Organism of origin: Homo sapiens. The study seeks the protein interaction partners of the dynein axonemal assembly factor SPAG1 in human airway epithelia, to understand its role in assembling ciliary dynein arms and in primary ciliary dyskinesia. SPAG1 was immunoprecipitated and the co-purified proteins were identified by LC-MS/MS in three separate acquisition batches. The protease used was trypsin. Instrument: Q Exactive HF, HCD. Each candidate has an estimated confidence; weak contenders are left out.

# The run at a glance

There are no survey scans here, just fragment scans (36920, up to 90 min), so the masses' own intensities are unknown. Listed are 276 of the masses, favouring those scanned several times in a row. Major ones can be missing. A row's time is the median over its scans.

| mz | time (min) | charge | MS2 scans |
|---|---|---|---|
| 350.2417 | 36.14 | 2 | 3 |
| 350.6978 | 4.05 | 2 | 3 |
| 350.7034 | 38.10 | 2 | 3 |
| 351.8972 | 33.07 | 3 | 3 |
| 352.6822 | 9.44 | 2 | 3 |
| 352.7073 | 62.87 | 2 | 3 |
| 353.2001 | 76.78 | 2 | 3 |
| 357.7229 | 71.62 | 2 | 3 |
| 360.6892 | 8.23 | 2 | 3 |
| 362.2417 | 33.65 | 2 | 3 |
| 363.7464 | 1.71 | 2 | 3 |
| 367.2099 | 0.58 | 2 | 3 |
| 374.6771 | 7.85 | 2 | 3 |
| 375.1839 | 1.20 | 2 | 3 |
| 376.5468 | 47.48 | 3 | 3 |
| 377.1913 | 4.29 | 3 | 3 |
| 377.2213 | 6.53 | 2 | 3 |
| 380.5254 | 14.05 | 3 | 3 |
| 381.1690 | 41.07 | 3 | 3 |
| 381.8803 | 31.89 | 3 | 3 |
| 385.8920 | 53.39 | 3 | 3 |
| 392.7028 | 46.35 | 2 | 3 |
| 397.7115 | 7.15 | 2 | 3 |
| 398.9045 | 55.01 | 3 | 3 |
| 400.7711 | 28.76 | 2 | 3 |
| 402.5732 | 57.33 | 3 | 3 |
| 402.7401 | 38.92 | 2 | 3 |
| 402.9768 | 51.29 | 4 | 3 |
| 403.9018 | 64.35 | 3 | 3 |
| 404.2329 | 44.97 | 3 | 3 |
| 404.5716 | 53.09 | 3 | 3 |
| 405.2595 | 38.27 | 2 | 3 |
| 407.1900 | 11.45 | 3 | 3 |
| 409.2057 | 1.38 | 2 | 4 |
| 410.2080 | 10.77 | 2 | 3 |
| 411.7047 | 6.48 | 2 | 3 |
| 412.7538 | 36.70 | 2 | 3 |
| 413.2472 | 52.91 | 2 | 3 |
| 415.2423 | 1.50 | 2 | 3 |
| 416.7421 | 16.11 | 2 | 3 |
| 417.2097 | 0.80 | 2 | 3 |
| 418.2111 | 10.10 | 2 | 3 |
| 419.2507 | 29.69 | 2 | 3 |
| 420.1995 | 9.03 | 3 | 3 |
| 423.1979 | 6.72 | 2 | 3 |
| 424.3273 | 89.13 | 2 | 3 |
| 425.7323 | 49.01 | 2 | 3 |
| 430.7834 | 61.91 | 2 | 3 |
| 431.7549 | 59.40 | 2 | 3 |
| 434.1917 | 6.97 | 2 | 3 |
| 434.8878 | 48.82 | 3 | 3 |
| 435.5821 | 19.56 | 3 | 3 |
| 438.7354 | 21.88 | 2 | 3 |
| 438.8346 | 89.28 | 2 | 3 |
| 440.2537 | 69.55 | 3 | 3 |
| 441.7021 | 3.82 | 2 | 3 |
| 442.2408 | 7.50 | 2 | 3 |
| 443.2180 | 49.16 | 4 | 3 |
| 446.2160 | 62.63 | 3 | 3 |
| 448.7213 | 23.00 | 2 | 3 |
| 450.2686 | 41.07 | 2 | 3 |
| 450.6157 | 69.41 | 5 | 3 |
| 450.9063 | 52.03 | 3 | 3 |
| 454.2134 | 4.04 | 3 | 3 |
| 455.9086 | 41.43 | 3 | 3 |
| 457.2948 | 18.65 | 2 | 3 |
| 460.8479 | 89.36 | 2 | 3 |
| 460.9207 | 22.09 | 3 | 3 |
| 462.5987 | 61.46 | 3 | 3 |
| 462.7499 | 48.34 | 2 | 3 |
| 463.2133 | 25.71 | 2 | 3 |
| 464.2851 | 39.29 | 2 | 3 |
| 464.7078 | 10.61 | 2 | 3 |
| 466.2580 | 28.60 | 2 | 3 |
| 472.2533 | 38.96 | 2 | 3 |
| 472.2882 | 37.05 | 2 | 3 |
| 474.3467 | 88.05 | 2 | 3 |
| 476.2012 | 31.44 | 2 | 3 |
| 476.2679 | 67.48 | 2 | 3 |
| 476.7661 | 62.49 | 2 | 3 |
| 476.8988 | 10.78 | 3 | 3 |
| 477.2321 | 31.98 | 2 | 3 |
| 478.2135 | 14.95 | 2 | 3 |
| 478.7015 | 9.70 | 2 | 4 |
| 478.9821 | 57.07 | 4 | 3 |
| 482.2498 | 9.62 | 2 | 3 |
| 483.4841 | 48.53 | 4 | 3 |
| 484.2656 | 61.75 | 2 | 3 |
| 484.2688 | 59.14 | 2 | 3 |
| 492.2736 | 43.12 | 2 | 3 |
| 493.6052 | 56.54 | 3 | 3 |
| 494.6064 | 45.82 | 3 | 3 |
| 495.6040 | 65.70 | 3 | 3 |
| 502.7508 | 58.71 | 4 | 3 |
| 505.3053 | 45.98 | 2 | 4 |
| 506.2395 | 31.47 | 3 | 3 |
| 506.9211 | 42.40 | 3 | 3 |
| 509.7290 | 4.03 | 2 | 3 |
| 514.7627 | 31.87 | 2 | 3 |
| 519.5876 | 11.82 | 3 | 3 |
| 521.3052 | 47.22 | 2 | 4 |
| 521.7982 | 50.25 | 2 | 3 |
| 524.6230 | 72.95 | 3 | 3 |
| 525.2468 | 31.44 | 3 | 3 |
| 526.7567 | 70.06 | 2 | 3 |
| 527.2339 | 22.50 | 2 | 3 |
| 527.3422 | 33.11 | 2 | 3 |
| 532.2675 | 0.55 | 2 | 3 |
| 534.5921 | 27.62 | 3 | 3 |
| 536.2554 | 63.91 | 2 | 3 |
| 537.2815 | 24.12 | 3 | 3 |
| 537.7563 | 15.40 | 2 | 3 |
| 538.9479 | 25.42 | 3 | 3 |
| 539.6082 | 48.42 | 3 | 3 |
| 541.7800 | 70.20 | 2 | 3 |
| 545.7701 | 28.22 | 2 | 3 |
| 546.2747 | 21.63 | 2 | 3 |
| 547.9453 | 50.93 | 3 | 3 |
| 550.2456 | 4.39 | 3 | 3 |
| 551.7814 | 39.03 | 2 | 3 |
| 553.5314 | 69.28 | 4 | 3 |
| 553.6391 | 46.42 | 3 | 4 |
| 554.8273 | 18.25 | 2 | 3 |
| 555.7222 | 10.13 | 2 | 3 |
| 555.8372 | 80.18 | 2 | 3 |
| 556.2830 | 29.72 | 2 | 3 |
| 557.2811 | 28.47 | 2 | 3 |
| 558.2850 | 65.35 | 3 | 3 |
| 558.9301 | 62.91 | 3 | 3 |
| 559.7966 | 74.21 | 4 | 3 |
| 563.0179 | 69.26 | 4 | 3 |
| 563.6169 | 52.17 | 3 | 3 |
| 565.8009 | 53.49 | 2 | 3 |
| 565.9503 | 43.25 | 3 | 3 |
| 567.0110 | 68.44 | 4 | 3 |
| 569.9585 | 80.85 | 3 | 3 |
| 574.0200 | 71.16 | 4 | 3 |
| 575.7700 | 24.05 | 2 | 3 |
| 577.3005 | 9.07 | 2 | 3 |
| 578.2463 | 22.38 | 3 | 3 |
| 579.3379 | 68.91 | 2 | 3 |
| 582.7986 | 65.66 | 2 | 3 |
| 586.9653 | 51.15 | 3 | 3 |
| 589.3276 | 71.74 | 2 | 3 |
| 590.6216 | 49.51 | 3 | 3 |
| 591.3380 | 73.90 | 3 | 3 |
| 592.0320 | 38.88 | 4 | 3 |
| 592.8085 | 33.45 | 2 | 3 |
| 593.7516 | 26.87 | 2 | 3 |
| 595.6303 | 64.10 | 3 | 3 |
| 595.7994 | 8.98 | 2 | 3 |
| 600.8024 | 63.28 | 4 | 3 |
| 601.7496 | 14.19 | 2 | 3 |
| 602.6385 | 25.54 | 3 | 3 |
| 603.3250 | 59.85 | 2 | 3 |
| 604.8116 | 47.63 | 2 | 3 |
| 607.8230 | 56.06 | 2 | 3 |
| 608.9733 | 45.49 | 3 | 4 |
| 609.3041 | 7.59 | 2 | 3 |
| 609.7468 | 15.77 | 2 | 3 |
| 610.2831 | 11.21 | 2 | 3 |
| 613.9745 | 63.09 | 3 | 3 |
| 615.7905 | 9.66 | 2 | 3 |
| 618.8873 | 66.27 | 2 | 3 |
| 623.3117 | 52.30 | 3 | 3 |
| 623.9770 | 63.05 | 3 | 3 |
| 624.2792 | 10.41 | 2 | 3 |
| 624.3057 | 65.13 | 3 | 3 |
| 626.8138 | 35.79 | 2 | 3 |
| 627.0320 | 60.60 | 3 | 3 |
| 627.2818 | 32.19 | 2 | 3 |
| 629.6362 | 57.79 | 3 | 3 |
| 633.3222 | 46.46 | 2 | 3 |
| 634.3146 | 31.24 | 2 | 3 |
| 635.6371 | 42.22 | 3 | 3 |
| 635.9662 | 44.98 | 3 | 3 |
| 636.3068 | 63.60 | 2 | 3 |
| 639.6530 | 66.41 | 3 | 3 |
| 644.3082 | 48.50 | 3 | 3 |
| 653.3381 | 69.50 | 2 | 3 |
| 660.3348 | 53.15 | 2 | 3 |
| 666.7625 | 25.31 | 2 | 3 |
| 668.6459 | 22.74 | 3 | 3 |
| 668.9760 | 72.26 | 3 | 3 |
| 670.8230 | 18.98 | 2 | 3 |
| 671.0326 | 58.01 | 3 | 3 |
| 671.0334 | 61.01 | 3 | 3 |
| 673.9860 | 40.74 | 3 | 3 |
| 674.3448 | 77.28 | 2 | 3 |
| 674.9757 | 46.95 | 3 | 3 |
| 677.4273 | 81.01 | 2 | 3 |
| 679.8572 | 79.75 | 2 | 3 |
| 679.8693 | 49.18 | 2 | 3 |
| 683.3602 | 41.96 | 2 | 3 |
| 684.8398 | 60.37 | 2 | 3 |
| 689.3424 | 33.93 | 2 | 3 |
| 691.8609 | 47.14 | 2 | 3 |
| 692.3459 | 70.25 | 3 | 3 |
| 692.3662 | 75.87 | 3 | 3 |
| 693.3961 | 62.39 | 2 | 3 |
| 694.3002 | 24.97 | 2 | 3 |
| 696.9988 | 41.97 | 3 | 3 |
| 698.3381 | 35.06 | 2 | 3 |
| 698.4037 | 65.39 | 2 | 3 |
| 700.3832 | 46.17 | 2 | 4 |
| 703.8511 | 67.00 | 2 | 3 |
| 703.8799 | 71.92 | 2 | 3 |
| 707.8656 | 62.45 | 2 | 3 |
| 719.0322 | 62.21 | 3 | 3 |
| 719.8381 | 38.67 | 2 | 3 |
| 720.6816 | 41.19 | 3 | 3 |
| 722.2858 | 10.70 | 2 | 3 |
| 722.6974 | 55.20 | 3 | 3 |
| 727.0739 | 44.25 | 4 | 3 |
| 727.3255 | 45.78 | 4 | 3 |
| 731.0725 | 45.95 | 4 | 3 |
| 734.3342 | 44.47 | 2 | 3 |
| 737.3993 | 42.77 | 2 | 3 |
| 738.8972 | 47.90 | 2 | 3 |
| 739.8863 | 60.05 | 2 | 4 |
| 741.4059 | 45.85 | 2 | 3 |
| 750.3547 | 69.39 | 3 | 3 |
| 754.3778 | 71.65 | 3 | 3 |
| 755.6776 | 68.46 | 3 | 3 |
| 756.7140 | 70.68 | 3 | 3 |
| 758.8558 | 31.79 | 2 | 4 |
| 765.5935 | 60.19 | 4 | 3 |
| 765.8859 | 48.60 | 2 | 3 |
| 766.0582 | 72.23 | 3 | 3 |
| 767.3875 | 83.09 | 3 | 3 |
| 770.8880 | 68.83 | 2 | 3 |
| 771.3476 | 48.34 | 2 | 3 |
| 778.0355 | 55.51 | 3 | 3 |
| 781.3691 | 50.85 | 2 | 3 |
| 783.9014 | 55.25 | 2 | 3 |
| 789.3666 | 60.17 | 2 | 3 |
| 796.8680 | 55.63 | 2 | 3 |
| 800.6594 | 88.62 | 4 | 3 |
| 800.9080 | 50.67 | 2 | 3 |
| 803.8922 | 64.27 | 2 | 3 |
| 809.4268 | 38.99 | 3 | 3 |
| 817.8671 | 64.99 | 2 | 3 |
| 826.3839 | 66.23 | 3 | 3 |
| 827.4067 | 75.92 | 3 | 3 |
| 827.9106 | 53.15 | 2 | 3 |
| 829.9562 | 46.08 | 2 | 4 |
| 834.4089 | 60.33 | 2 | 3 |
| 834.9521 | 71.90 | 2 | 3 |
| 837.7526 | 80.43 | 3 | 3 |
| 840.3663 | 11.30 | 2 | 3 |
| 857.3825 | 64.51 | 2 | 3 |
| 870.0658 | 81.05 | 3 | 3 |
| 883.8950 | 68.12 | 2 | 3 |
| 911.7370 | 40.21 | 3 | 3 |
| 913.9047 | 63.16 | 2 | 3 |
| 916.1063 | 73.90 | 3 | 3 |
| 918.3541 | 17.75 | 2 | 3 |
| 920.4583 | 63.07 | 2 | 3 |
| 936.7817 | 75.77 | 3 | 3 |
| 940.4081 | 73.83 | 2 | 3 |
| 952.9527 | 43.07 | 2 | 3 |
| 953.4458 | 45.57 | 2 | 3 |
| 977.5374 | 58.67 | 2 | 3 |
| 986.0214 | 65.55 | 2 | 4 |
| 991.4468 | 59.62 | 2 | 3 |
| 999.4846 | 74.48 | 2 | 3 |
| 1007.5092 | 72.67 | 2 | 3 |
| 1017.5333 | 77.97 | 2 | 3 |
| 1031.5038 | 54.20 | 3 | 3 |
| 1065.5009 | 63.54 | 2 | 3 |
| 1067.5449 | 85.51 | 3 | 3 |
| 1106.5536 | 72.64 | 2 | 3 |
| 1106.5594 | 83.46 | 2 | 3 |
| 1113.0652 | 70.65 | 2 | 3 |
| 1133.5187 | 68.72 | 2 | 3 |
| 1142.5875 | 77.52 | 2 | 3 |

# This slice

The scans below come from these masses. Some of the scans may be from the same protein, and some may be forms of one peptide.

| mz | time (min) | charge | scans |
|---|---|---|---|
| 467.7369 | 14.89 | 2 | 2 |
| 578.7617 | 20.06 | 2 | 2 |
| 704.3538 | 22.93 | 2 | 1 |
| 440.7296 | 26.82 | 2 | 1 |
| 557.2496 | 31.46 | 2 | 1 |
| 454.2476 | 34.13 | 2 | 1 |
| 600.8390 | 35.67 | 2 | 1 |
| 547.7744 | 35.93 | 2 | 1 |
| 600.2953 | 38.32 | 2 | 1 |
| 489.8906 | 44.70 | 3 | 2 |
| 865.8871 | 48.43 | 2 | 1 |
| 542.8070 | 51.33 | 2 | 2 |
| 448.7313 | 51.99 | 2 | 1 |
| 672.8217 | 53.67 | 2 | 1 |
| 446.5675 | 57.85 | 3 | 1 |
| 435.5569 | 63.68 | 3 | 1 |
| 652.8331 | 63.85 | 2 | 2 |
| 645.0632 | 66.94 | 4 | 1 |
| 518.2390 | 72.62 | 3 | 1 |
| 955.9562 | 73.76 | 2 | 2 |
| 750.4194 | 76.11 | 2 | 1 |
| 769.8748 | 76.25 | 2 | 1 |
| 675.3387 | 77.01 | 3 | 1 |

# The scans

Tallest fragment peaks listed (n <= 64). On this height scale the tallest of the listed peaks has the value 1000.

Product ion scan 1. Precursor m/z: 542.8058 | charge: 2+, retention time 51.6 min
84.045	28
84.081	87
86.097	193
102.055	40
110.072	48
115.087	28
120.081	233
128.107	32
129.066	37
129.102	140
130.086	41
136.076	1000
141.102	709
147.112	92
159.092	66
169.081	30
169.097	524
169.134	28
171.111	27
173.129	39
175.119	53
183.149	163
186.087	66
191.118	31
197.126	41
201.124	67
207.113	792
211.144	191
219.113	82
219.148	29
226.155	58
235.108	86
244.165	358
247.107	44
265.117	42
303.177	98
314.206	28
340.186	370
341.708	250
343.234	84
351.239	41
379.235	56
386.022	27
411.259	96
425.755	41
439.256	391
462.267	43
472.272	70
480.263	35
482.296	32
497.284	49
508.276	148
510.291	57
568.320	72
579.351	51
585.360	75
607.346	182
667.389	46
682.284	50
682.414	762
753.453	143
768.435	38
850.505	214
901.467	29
What it could be:
* AYPAPLEVPK (confident, 99%)
Labelled peaks: {"y1": 147.112, "y2": 244.165, "y3": 343.234, "y4": 472.272, "y5": 585.360, "y6": 682.414, "y6++": 341.708, "y7": 753.453, "y8": 850.505, "y8++": 425.755, "b2": 235.108, "y1-H2O": 129.102, "y1-NH3": 130.086, "y2-H2O": 226.155, "a2": 207.113, "int. PA-CO": 141.102, "int. PA": 169.097, "int. VP-CO": 169.134, "int. PL-CO": 183.149, "int. VP": 197.126, "int. PL": 211.144, "int. PLE": 340.186, "int. PAPL": 379.235, "int. PLEV": 439.256, "int. PAPLE": 508.276, "int. PAPLEV": 607.346, "immonium E-H2O": 84.045, "immonium K-NH3": 84.081, "immonium L/I": 86.097, "immonium E": 102.055, "immonium Y": 136.076}

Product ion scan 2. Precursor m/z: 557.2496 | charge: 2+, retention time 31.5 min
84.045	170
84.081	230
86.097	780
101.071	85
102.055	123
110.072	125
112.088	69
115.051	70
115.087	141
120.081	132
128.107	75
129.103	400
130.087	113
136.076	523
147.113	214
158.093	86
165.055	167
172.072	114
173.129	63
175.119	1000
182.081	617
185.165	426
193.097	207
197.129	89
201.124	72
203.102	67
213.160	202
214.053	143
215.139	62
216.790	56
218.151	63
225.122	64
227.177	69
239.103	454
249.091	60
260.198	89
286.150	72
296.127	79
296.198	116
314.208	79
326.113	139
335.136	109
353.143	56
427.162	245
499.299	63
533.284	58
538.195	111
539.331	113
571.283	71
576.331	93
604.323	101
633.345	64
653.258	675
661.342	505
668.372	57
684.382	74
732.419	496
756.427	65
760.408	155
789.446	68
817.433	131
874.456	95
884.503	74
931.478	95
What it could be:
* VLTM(ox)PETC(triox)R (fairly confident, 90%)
Labelled peaks: {"y1": 175.119, "y2": 326.113, "y3": 427.162, "y5": 653.258, "b2": 213.160, "b3": 314.208, "y1-NH3": 158.093, "y4-H2O": 538.195, "b3-H2O": 296.198, "a2": 185.165, "immonium E-H2O": 84.045, "immonium L/I": 86.097, "immonium E": 102.055, "immonium R-NH3": 112.088}

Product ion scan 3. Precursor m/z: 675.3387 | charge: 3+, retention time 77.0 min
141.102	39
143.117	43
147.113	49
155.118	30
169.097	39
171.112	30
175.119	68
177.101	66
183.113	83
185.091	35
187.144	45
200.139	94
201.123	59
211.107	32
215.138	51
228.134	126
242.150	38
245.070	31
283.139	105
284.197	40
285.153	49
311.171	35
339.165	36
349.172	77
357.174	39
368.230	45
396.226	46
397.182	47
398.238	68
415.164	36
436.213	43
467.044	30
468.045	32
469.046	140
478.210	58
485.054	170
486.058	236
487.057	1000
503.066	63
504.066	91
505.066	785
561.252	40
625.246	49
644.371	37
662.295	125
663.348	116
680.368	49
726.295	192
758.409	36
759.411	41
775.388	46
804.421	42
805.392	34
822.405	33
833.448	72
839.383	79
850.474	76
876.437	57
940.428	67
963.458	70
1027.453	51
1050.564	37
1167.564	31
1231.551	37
What it could be:
* LGINPANIGFSTLTM(ox)ESDK (confident, 99%)
Labelled peaks: {"y1": 147.113, "y3": 349.172, "y4": 478.210, "y5": 625.246, "y6": 726.295, "y7": 839.383, "y8": 940.428, "y9": 1027.453, "y11": 1231.551, "b2": 171.112, "b3": 284.197, "b4": 398.238, "b7": 680.368, "b9": 850.474, "y5-CH4SO": 561.252, "y6-CH4SO": 662.295, "y9-CH4SO": 963.458, "b7-NH3": 663.348, "b9-NH3": 833.448, "a2": 143.117, "int. NPA": 283.139, "int. GIN": 285.153, "int. INPA": 396.226, "int. NPAN": 397.182}

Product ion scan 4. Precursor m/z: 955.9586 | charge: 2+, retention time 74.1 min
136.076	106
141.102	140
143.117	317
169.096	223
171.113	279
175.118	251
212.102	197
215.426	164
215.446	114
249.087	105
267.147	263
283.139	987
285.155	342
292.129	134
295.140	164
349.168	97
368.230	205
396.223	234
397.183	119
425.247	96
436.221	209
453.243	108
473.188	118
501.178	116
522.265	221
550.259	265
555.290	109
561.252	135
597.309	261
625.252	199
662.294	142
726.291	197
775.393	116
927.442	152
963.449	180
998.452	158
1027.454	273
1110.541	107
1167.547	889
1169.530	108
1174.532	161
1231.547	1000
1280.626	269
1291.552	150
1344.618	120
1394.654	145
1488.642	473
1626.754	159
Against scan 3, the neutral mass is about 113.09 Da lighter. Recurring here: scan 3's y3, y5, y6, y9 and y11. Shifted by that mass: that scan's b4 to 285.155 (b3 here).
What it could be:
* GINPANIGFSTLTM(ox)ESDK (confident, 99%)
Labelled peaks: {"y3": 349.168, "y5": 625.252, "y6": 726.291, "y9": 1027.454, "y10": 1174.532, "y11": 1231.547, "y12": 1344.618, "y15": 1626.754, "y17++": 927.442, "b2": 171.113, "b3": 285.155, "b5": 453.243, "y6-CH4SO": 662.294, "y11-CH4SO": 1167.547, "y12-CH4SO": 1280.626, "b3-H2O": 267.147, "b5-NH3": 436.221, "b6-NH3": 550.259, "a2": 143.117, "a5": 425.247, "int. NPA": 283.139, "int. GFS": 292.129, "int. INPA": 396.223, "int. NPAN": 397.183}

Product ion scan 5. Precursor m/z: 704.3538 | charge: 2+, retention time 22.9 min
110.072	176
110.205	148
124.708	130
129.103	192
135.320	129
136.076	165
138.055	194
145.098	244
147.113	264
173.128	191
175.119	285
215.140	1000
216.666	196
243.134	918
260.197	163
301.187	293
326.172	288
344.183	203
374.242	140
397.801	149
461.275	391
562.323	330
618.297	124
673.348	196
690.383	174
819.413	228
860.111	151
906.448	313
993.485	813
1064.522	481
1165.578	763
What it could be:
* IETASSEQTSNLK (confident, 99%)
Labelled peaks: {"y1": 147.113, "y2": 260.197, "y3": 374.242, "y4": 461.275, "y5": 562.323, "y6": 690.383, "y7": 819.413, "y8": 906.448, "y9": 993.485, "y10": 1064.522, "y11": 1165.578, "b2": 243.134, "b3": 344.183, "y1-H2O": 129.103, "y6-NH3": 673.348, "b3-H2O": 326.172, "a2": 215.140}

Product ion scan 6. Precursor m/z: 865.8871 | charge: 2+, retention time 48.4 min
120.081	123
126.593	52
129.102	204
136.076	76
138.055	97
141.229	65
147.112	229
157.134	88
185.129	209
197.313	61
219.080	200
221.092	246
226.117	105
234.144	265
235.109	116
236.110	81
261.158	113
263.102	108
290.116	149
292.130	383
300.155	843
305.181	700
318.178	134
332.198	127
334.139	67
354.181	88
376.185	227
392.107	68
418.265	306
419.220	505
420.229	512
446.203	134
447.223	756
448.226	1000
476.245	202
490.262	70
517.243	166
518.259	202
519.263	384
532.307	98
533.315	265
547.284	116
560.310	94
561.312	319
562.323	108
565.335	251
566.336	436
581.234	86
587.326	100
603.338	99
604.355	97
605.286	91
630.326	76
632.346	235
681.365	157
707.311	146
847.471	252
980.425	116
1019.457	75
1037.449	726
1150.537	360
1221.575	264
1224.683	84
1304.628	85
What it could be:
* YGAAM(ox)ALGIC(cam)C(cam)AGTGNK (confident, 99%)
Labelled peaks: {"y1": 147.112, "y2": 261.158, "y3": 318.178, "y4": 419.220, "y5": 476.245, "y6": 547.284, "y7": 707.311, "y9": 980.425, "y10": 1037.449, "y11": 1150.537, "y12": 1221.575, "b2": 221.092, "b3": 292.130, "b6": 581.234, "y1-H2O": 129.102, "y10-H2O": 1019.457, "b5-CH4SO": 446.203, "b6-CH4SO": 517.243, "b7-CH4SO": 630.326, "int. AAM(ox)": 290.116, "int. C(cam)C(cam)A": 392.107, "immonium Y": 136.076}

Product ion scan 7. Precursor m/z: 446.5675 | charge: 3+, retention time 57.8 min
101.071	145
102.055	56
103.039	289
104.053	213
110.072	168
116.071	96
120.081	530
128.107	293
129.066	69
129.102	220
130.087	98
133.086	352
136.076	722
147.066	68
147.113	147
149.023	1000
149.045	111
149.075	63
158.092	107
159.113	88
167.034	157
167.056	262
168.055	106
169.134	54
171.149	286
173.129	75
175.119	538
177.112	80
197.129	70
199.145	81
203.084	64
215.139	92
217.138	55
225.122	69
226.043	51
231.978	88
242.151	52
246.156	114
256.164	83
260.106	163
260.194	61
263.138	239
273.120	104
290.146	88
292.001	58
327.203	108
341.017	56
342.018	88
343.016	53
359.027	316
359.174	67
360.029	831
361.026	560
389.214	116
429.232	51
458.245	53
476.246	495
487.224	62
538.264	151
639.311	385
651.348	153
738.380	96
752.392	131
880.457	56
What it could be:
* VVGAMQLYSVDR (confident, 99%)
Labelled peaks: {"y1": 175.119, "y2": 290.146, "y3": 389.214, "y4": 476.246, "y5": 639.311, "y6": 752.392, "y7": 880.457, "b2": 199.145, "b3": 256.164, "b4": 327.203, "b5": 458.245, "y1-NH3": 158.092, "y2-NH3": 273.120, "a2": 171.149, "int. GAM": 260.106, "int. VGAM": 359.174, "immonium Q": 101.071, "immonium M": 104.053, "immonium Y": 136.076}

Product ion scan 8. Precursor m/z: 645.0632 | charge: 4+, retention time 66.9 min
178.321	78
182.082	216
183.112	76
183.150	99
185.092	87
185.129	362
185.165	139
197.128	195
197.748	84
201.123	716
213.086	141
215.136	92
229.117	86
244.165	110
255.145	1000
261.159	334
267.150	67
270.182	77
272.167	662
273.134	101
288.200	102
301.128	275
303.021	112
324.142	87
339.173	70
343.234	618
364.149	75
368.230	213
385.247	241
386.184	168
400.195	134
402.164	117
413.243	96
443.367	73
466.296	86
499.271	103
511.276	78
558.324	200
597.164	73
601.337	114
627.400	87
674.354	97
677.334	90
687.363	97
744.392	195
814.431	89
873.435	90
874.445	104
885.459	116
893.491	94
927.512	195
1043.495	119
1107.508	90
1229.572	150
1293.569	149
What it could be:
* TVALVTDNAVYHWSM(ox)EGESQPVK (confident, 99%)
Labelled peaks: {"y3": 343.234, "y5": 558.324, "y6": 687.363, "y7": 744.392, "y8": 873.435, "y10": 1107.508, "y11": 1293.569, "b2": 201.123, "b4": 385.247, "b8": 814.431, "b9": 885.459, "y10-CH4SO": 1043.495, "y22-H2O++": 1229.572, "b2-H2O": 183.112, "b5-H2O": 466.296, "a3": 244.165, "int. VYH": 400.195, "int. TDNA": 402.164}

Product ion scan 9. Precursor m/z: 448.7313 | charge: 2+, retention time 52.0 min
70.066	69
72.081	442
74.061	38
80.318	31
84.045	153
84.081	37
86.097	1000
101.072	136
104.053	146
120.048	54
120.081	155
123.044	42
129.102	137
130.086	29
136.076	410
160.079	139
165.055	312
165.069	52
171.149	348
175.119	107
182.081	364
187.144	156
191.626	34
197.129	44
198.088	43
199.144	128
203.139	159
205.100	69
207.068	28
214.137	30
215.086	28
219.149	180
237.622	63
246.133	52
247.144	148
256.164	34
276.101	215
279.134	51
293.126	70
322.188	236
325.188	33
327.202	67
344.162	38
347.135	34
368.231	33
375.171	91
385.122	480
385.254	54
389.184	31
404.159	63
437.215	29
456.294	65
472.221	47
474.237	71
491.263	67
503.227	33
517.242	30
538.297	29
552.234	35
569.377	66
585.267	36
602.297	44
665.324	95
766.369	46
Relative to scan 7, this peptide measures about 441.23 Da lighter. Recurring here: that scan's b2, b3 and b4.
What it could be:
* VVGAM(ox)QLY (fairly confident, 85%)
Labelled peaks: {"y1": 182.081, "b2": 199.144, "b3": 256.164, "b4": 327.202, "b5": 474.237, "b6": 602.297, "b6-CH4SO": 538.297, "b6-NH3": 585.267, "a2": 171.149, "int. M(ox)Q": 276.101, "int. AM(ox)Q": 347.135, "int. VGAM(ox)": 375.171, "int. M(ox)QL": 389.184, "int. GAM(ox)Q": 404.159, "immonium V": 72.081, "immonium Q-NH3": 84.045, "immonium L/I": 86.097, "immonium Q": 101.072, "immonium M": 104.053, "immonium Y": 136.076}

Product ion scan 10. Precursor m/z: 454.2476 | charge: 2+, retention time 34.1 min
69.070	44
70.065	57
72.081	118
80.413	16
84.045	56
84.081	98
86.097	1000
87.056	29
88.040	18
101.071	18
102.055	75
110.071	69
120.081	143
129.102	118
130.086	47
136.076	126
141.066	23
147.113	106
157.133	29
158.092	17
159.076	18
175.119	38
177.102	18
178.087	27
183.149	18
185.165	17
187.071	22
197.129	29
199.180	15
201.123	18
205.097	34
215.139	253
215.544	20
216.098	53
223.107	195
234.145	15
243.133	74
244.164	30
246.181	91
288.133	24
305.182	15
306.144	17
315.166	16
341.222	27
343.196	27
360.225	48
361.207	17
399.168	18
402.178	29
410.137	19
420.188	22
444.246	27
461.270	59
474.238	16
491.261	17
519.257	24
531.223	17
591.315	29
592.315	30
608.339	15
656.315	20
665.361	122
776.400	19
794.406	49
What it could be:
* IEGFTNVK (confident, 99%)
Labelled peaks: {"y1": 147.113, "y2": 246.181, "y3": 360.225, "y4": 461.270, "y5": 608.339, "y6": 665.361, "y7": 794.406, "b2": 243.133, "y1-H2O": 129.102, "y1-NH3": 130.086, "y3-NH3": 343.196, "y4-NH3": 444.246, "y5-NH3": 591.315, "y7-H2O": 776.400, "a2": 215.139, "int. EG-CO": 159.076, "int. GF-CO": 177.102, "int. EG": 187.071, "int. GF": 205.097, "int. TN": 216.098, "int. GFT-H2O": 288.133, "int. GFT": 306.144, "int. TNV": 315.166, "int. GFTN": 420.188, "immonium V": 72.081, "immonium E-H2O": 84.045, "immonium K-NH3": 84.081, "immonium L/I": 86.097, "immonium N": 87.056, "immonium E": 102.055, "immonium F": 120.081}

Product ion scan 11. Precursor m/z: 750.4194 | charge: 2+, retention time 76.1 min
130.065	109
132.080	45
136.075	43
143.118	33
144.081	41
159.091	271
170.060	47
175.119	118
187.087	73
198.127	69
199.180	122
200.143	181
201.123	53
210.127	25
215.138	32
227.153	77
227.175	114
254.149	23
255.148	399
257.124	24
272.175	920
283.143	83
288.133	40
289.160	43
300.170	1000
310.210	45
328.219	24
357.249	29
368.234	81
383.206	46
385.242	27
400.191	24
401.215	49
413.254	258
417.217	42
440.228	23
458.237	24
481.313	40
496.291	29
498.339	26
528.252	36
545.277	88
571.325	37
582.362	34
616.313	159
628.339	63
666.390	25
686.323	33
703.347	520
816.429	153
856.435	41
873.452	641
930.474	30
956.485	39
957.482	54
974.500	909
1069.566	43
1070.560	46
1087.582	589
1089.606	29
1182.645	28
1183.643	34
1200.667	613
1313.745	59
What it could be:
* WLLLTGISAQQNR (confident, 99%)
Labelled peaks: {"y1": 175.119, "y2": 289.160, "y3": 417.217, "y4": 545.277, "y5": 616.313, "y6": 703.347, "y7": 816.429, "y8": 873.452, "y9": 974.500, "y10": 1087.582, "y11": 1200.667, "y12": 1313.745, "b2": 300.170, "b3": 413.254, "y3-NH3": 400.191, "y4-NH3": 528.252, "y6-NH3": 686.323, "y9-H2O": 956.485, "y10-H2O": 1069.566, "y10-NH3": 1070.560, "y11-NH3": 1183.643, "b6-H2O": 666.390, "a2": 272.175, "int. LL-CO": 199.180, "int. IS": 201.123, "int. LT": 215.138, "int. LL": 227.175, "int. QQ": 257.124, "int. LLT-H2O": 310.210, "int. LLT": 328.219, "int. LLTG": 385.242, "immonium W": 159.091}

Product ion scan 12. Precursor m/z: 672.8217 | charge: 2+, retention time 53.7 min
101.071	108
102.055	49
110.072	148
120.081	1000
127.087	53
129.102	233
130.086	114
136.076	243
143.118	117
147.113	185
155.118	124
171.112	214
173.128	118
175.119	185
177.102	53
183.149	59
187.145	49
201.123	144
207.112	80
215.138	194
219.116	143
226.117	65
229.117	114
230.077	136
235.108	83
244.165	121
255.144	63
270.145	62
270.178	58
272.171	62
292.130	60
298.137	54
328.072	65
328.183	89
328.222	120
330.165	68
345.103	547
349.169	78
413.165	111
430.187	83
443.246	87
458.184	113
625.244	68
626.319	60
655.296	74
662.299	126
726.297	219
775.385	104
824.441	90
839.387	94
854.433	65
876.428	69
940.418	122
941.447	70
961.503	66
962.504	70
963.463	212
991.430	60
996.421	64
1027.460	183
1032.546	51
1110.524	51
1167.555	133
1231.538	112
Relative to scan 4, the neutral mass is about 566.27 Da lighter. The peaks in common include that scan's y3, y5, y6, y9 and y11.
What it could be:
* IGFSTLTM(ox)ESDK (confident, 99%)
Labelled peaks: {"y1": 147.113, "y3": 349.169, "y5": 625.244, "y6": 726.297, "y7": 839.387, "y8": 940.418, "y9": 1027.460, "y11": 1231.538, "b2": 171.112, "y1-H2O": 129.102, "y1-NH3": 130.086, "y6-CH4SO": 662.299, "y7-CH4SO": 775.385, "y8-CH4SO": 876.428, "y9-CH4SO": 963.463, "y10-CH4SO": 1110.524, "y11-CH4SO": 1167.555, "a2": 143.118, "int. GFS": 292.130, "immonium E": 102.055, "immonium F": 120.081}

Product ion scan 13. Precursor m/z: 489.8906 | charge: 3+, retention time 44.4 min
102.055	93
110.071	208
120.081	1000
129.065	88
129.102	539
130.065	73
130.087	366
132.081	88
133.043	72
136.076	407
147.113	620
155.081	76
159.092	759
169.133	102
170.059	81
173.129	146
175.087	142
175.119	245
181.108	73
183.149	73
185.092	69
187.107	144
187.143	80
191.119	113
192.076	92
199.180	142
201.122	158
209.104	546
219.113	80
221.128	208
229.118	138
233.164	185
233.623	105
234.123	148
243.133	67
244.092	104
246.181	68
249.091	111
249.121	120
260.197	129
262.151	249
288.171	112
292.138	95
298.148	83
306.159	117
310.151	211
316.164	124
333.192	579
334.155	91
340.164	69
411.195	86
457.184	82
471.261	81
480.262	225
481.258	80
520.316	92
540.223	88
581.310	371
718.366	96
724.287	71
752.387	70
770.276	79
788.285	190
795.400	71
What it could be:
* AHTM(ox)TDDVTFWK (confident, 99%)
Labelled peaks: {"y1": 147.113, "y2": 333.192, "y3": 480.262, "y4": 581.310, "y6": 795.400, "b2": 209.104, "b3": 310.151, "b4": 457.184, "b7": 788.285, "y1-H2O": 129.102, "y1-NH3": 130.087, "y2-NH3": 316.164, "b3-H2O": 292.138, "b5-H2O": 540.223, "b7-CH4SO": 724.287, "b7-H2O": 770.276, "a2": 181.108, "int. VT-CO": 173.129, "int. VT": 201.122, "int. TF-CO": 221.128, "int. TM(ox)": 249.091, "int. TF": 249.121, "int. FW-CO": 306.159, "int. FW": 334.155, "immonium H": 110.071, "immonium F": 120.081, "immonium W": 159.092}

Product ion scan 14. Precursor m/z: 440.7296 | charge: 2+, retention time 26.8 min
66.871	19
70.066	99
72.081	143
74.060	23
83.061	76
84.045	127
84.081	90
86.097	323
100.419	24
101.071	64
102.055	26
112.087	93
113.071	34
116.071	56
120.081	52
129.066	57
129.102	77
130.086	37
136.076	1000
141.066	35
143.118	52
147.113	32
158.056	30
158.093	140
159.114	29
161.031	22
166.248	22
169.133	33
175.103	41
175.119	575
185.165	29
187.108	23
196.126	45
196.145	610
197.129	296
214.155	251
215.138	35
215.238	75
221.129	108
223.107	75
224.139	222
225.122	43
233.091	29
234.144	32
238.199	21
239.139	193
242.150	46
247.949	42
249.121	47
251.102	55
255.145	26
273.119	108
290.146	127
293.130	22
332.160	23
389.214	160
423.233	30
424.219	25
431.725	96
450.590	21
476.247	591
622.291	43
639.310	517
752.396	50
Against scan 7, this peptide measures about 457.24 Da lighter. The peaks in common include that scan's y1, y2, y3, y4, y5 and y6.
What it could be:
* QLYSVDR (confident, 99%)
Labelled peaks: {"y1": 175.119, "y2": 290.146, "y3": 389.214, "y4": 476.247, "y5": 639.310, "y6": 752.396, "b2": 242.150, "y1-NH3": 158.093, "y2-NH3": 273.119, "b2-H2O": 224.139, "b2-NH3": 225.122, "a1": 101.071, "a2": 214.155, "p-H2O++": 431.725, "int. SV-CO": 159.114, "int. SV": 187.108, "int. YS-CO": 223.107, "int. YS-H2O": 233.091, "int. YS": 251.102, "immonium V": 72.081, "immonium Q-NH3": 84.045, "immonium L/I": 86.097, "immonium R-NH3": 112.087, "immonium Y": 136.076}

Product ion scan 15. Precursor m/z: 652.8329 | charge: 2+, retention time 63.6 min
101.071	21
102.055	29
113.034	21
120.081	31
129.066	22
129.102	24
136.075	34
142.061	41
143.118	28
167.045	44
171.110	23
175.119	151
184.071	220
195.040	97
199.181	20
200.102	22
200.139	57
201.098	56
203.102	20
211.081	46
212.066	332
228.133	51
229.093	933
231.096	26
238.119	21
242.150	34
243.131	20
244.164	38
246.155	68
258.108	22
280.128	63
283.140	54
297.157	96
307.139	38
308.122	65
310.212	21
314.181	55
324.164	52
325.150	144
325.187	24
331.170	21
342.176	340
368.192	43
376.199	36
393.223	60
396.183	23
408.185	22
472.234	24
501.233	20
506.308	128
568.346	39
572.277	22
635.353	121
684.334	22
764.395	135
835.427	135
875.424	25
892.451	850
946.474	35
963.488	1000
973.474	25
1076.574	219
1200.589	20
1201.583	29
What it could be:
* NNLAGAEELFAR (confident, 99%)
Labelled peaks: {"y1": 175.119, "y2": 246.155, "y3": 393.223, "y4": 506.308, "y5": 635.353, "y6": 764.395, "y7": 835.427, "y8": 892.451, "y9": 963.488, "y10": 1076.574, "b2": 229.093, "b3": 342.176, "y3-NH3": 376.199, "y8-NH3": 875.424, "b2-H2O": 211.081, "b2-NH3": 212.066, "b3-H2O": 324.164, "b3-NH3": 325.150, "b4-NH3": 396.183, "a2": 201.098, "a3": 314.181, "int. AG-CO": 101.071, "int. AG": 129.066, "int. AGA": 200.102, "int. NL-CO": 200.139, "int. NL": 228.133, "int. LAG": 242.150, "int. EL": 243.131, "int. GAE": 258.108, "immonium E": 102.055, "immonium F": 120.081}

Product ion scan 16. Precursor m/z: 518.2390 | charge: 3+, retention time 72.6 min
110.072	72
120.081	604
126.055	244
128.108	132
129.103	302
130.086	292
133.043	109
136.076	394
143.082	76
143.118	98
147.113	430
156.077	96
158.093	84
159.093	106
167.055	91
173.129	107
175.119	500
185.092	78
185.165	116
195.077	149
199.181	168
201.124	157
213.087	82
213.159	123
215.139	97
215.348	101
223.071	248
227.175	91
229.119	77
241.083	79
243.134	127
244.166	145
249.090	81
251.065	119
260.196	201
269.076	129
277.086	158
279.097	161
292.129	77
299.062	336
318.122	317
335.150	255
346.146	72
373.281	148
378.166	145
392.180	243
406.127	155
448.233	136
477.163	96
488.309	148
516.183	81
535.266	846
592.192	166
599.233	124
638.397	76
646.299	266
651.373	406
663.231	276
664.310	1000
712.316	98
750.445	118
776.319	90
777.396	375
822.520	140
What it could be:
* M(ox)EEADALIESLC(cam)R (confident, 99%)
Labelled peaks: {"y1": 175.119, "y2": 335.150, "y3": 448.233, "y4": 535.266, "y5": 664.310, "y6": 777.396, "b2": 277.086, "b3": 406.127, "b4": 477.163, "b5": 592.192, "b6": 663.231, "b7": 776.319, "y1-NH3": 158.093, "y2-NH3": 318.122, "y5-H2O": 646.299, "b2-CH4SO": 213.087, "b6-CH4SO": 599.233, "b7-CH4SO": 712.316, "a2": 249.090, "immonium C(cam)": 133.043}

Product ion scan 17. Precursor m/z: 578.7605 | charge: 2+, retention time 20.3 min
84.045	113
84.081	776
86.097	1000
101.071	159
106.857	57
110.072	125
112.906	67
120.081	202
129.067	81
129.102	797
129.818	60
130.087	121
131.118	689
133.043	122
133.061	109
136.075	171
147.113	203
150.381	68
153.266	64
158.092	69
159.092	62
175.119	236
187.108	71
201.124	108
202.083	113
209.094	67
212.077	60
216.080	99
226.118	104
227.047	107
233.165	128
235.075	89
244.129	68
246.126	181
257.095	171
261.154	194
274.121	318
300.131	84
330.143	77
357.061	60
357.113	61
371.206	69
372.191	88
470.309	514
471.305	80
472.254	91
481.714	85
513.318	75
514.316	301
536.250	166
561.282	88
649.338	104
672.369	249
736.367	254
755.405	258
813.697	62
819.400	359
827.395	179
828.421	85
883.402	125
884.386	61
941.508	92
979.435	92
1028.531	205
What it could be:
* LC(cam)M(ox)SLM(ox)QNK (confident, 99%)
Labelled peaks: {"y1": 147.113, "y2": 261.154, "y4": 536.250, "y5": 649.338, "y6": 736.367, "y7": 883.402, "b2": 274.121, "y1-H2O": 129.102, "y1-NH3": 130.087, "y2-NH3": 244.129, "y3-H2O": 371.206, "y3-NH3": 372.191, "y4-CH4SO": 472.254, "y6-CH4SO": 672.369, "y7-CH4SO": 819.400, "y8-CH4SO": 979.435, "a2": 246.126, "immonium Q-NH3": 84.045, "immonium K-NH3": 84.081, "immonium L/I": 86.097, "immonium Q": 101.071, "immonium C(cam)": 133.043}

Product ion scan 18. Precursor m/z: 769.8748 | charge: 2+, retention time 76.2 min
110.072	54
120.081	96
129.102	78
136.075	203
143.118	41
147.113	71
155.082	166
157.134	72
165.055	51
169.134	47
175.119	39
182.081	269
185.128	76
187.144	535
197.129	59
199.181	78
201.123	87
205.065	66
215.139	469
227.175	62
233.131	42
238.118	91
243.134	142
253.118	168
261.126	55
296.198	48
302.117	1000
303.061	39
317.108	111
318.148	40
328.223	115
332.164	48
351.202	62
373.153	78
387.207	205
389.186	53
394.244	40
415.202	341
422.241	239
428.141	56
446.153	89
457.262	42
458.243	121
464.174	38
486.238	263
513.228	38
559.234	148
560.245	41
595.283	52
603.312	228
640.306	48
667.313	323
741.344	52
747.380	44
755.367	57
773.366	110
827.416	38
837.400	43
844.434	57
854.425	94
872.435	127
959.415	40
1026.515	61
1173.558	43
What it could be:
* TILESNDVPGM(ox)LAY (confident, 98%)
Labelled peaks: {"y1": 182.081, "y2": 253.118, "y6": 667.313, "b2": 215.139, "b3": 328.223, "b4": 457.262, "b7": 773.366, "b8": 872.435, "b10": 1026.515, "b11": 1173.558, "y6-CH4SO": 603.312, "b2-H2O": 197.129, "b8-H2O": 854.425, "a2": 187.144, "int. PGM(ox)": 302.117, "int. SND": 317.108, "int. GM(ox)L": 318.148, "int. M(ox)LA": 332.164, "int. GM(ox)LA": 389.186, "int. PGM(ox)L": 415.202, "int. ESND": 446.153, "int. PGM(ox)LA": 486.238, "immonium Y": 136.075}

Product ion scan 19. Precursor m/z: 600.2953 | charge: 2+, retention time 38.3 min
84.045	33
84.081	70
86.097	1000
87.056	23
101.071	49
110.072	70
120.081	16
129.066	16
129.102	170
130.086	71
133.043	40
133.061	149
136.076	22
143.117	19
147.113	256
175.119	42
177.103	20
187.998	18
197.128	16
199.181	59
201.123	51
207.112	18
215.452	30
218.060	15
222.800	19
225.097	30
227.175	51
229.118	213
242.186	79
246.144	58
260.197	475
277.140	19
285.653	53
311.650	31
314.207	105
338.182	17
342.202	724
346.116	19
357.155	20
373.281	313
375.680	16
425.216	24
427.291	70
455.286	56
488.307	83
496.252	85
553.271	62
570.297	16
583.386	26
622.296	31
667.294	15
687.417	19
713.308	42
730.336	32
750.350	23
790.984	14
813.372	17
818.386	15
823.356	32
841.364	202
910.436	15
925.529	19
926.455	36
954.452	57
What it could be:
* HSSLAGC(cam)QIIN (confident, 99%)
Labelled peaks: {"y1": 133.061, "y2": 246.144, "b2": 225.097, "b4": 425.216, "b5": 496.252, "b6": 553.271, "b6++": 277.140, "b7": 713.308, "b7++": 357.155, "b8": 841.364, "b9": 954.452, "y2-NH3": 229.118, "y3-NH3": 342.202, "b8-H2O": 823.356, "a8": 813.372, "a9": 926.455, "int. AG": 129.066, "int. II-CO": 199.181, "int. SL": 201.123, "int. GC(cam)": 218.060, "int. II": 227.175, "int. GC(cam)Q": 346.116, "immonium Q-NH3": 84.045, "immonium L/I": 86.097, "immonium N": 87.056, "immonium Q": 101.071, "immonium H": 110.072, "immonium C(cam)": 133.043}

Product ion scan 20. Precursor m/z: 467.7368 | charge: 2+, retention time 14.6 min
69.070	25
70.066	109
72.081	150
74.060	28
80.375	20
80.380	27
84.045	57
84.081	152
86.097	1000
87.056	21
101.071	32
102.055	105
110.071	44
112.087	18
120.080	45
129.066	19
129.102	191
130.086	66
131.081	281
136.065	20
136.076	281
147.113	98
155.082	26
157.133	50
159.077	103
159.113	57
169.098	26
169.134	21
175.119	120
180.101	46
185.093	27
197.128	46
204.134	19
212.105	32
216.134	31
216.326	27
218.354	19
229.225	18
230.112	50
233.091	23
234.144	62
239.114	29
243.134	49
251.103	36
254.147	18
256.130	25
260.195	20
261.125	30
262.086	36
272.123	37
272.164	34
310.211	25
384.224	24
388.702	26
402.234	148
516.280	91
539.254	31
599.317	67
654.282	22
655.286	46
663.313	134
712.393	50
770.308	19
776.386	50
What it could be:
* SAIM(ox)NPASK (confident, 99%)
Labelled peaks: {"y1": 147.113, "y2": 234.144, "y4": 402.234, "y5": 516.280, "y6": 663.313, "y7++": 388.702, "b2": 159.077, "y1-H2O": 129.102, "y1-NH3": 130.086, "y2-H2O": 216.134, "y4-H2O": 384.224, "y6-CH4SO": 599.317, "b3-H2O": 254.147, "a2": 131.081, "int. PA": 169.098, "int. NP": 212.105, "int. PAS": 256.130, "int. IM(ox)": 261.125, "int. M(ox)N": 262.086, "immonium P": 70.066, "immonium K-NH3": 84.081, "immonium L/I": 86.097, "immonium N": 87.056}

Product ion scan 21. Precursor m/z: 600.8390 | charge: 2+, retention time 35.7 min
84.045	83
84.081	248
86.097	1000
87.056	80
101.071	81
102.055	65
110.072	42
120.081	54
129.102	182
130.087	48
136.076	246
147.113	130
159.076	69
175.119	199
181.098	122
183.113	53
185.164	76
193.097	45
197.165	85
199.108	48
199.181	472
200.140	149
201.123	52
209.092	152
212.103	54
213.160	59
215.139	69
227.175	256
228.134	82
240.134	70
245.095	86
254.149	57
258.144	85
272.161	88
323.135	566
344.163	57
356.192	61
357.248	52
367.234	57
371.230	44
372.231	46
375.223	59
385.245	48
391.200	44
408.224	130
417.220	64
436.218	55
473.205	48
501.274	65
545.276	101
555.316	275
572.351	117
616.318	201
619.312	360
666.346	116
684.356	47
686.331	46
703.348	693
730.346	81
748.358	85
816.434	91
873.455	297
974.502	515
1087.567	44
Relative to scan 11, this peptide measures about 299.16 Da lighter. Recurring here: scan 11's y1, y3, y4, y5, y6, y7, y8 and y9.
What it could be:
* LLTGISAQQNR (confident, 99%)
Labelled peaks: {"y1": 175.119, "y3": 417.220, "y4": 545.276, "y5": 616.318, "y6": 703.348, "y7": 816.434, "y8": 873.455, "y9": 974.502, "b2": 227.175, "b4": 385.245, "b4-H2O": 367.234, "a2": 199.181, "a4": 357.248, "int. TG": 159.076, "int. IS-H2O": 183.113, "int. IS": 201.123, "int. LT": 215.139, "int. GIS-H2O": 240.134, "int. LTG-H2O": 254.149, "int. GIS": 258.144, "int. LTG": 272.161, "immonium Q-NH3": 84.045, "immonium L/I": 86.097, "immonium N": 87.056, "immonium Q": 101.071}

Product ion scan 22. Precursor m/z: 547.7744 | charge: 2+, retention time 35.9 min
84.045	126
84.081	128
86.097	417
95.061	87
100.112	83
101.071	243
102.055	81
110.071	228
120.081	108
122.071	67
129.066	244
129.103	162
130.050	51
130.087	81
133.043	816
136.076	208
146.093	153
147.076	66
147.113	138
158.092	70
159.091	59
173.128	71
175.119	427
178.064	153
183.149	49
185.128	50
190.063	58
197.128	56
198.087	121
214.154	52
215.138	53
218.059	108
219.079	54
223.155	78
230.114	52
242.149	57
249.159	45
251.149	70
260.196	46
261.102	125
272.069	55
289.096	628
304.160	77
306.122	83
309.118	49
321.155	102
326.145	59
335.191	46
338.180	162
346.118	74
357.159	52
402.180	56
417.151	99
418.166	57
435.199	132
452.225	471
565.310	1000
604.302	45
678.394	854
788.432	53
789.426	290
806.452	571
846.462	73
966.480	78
What it could be:
* AGC(cam)QIINYR (confident, 99%)
Labelled peaks: {"y1": 175.119, "y2": 338.180, "y3": 452.225, "y4": 565.310, "y5": 678.394, "y6": 806.452, "y7": 966.480, "b2": 129.066, "b3": 289.096, "b4": 417.151, "y1-NH3": 158.092, "y2-NH3": 321.155, "y3-NH3": 435.199, "y6-NH3": 789.426, "a2": 101.071, "a3": 261.102, "int. GC(cam)-CO": 190.063, "int. QI-CO": 214.154, "int. GC(cam)": 218.059, "int. QI": 242.149, "int. GC(cam)Q": 346.118, "int. C(cam)QI": 402.180, "immonium Q-NH3": 84.045, "immonium L/I": 86.097, "immonium C(cam)": 133.043, "immonium Y": 136.076}

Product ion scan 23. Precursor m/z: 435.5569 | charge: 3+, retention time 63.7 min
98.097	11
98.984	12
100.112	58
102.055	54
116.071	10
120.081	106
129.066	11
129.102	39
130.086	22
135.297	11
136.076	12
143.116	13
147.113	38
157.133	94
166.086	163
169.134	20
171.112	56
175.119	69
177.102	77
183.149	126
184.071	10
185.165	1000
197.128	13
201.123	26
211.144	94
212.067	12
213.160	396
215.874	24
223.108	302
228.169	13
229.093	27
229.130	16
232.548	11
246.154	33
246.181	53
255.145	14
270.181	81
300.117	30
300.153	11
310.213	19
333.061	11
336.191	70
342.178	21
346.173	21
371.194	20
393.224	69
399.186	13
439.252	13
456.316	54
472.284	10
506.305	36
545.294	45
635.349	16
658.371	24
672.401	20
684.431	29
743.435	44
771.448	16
Same neutral mass as scan 15, at another charge and at about the same time. The peaks in common include scan 15's b2, b3, y1, y2, y3, y4 and y5.
What it could be:
* NNLAGAEELFAR (fairly confident, 90%)
Labelled peaks: {"y1": 175.119, "y2": 246.154, "y3": 393.224, "y4": 506.305, "y5": 635.349, "b2": 229.093, "b3": 342.178, "y2-NH3": 229.130, "b2-NH3": 212.067, "immonium E": 102.055, "immonium F": 120.081}

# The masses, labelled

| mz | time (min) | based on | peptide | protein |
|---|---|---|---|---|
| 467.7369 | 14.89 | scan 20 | SAIM(ox)NPASK | CLTC (or a close relative) |
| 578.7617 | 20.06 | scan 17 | LC(cam)M(ox)SLM(ox)QNK | PSMD1 |
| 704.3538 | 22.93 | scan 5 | IETASSEQTSNLK | FAM81B |
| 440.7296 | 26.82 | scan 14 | QLYSVDR | CLTC (or a close relative) |
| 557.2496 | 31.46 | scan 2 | VLTM(ox)PETC(triox)R | PSMD1 |
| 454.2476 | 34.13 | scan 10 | IEGFTNVK | GIPC1 |
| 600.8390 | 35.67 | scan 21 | LLTGISAQQNR | CLTC |
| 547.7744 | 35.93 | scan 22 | AGC(cam)QIINYR | CLTC |
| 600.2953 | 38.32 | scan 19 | HSSLAGC(cam)QIIN | CLTC |
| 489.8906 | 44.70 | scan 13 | AHTM(ox)TDDVTFWK | CLTC |
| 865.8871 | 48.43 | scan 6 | YGAAM(ox)ALGIC(cam)C(cam)AGTGNK | PSMD1 |
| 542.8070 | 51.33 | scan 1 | AYPAPLEVPK | PSMD1 |
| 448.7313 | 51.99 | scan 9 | VVGAM(ox)QLY | CLTC (or a close relative) |
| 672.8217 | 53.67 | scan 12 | IGFSTLTM(ox)ESDK | CLTC (or a close relative) |
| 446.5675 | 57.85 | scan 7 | VVGAMQLYSVDR | CLTC (or a close relative) |
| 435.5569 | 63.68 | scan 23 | NNLAGAEELFAR | CLTC |
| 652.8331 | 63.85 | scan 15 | NNLAGAEELFAR | CLTC |
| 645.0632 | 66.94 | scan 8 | TVALVTDNAVYHWSM(ox)EGESQPVK | CLTC |
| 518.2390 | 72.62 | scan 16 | M(ox)EEADALIESLC(cam)R | PSMD1 |
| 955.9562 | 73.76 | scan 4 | GINPANIGFSTLTM(ox)ESDK | CLTC (or a close relative) |
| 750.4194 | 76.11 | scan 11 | WLLLTGISAQQNR | CLTC |
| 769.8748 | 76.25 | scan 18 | TILESNDVPGM(ox)LAY | PSMD1 |
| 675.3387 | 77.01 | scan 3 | LGINPANIGFSTLTM(ox)ESDK | CLTC (or a close relative) |

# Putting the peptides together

- Scans 1, 2, 6, 16, 17 and 18: 6 peptides of 26S proteasome non-ATPase regulatory subunit 1 (PSMD1, Q99460). These scans cover residues 166-179, 183-191, 560-572, 650-666, 812-821 and 891-899 of its 953 residues.
- Scans 3, 4, 7, 8, 9, 11, 12, 13, 14, 15, 19, 20, 21, 22 and 23: 14 peptides of Clathrin heavy chain 1 (CLTC, Q00610). These scans cover residues 18-36, 70-78, 101-112, 118-140, 145-157, 164-188 and 355-366 of its 1675 residues. 7 of the peptides could also come from a close relative.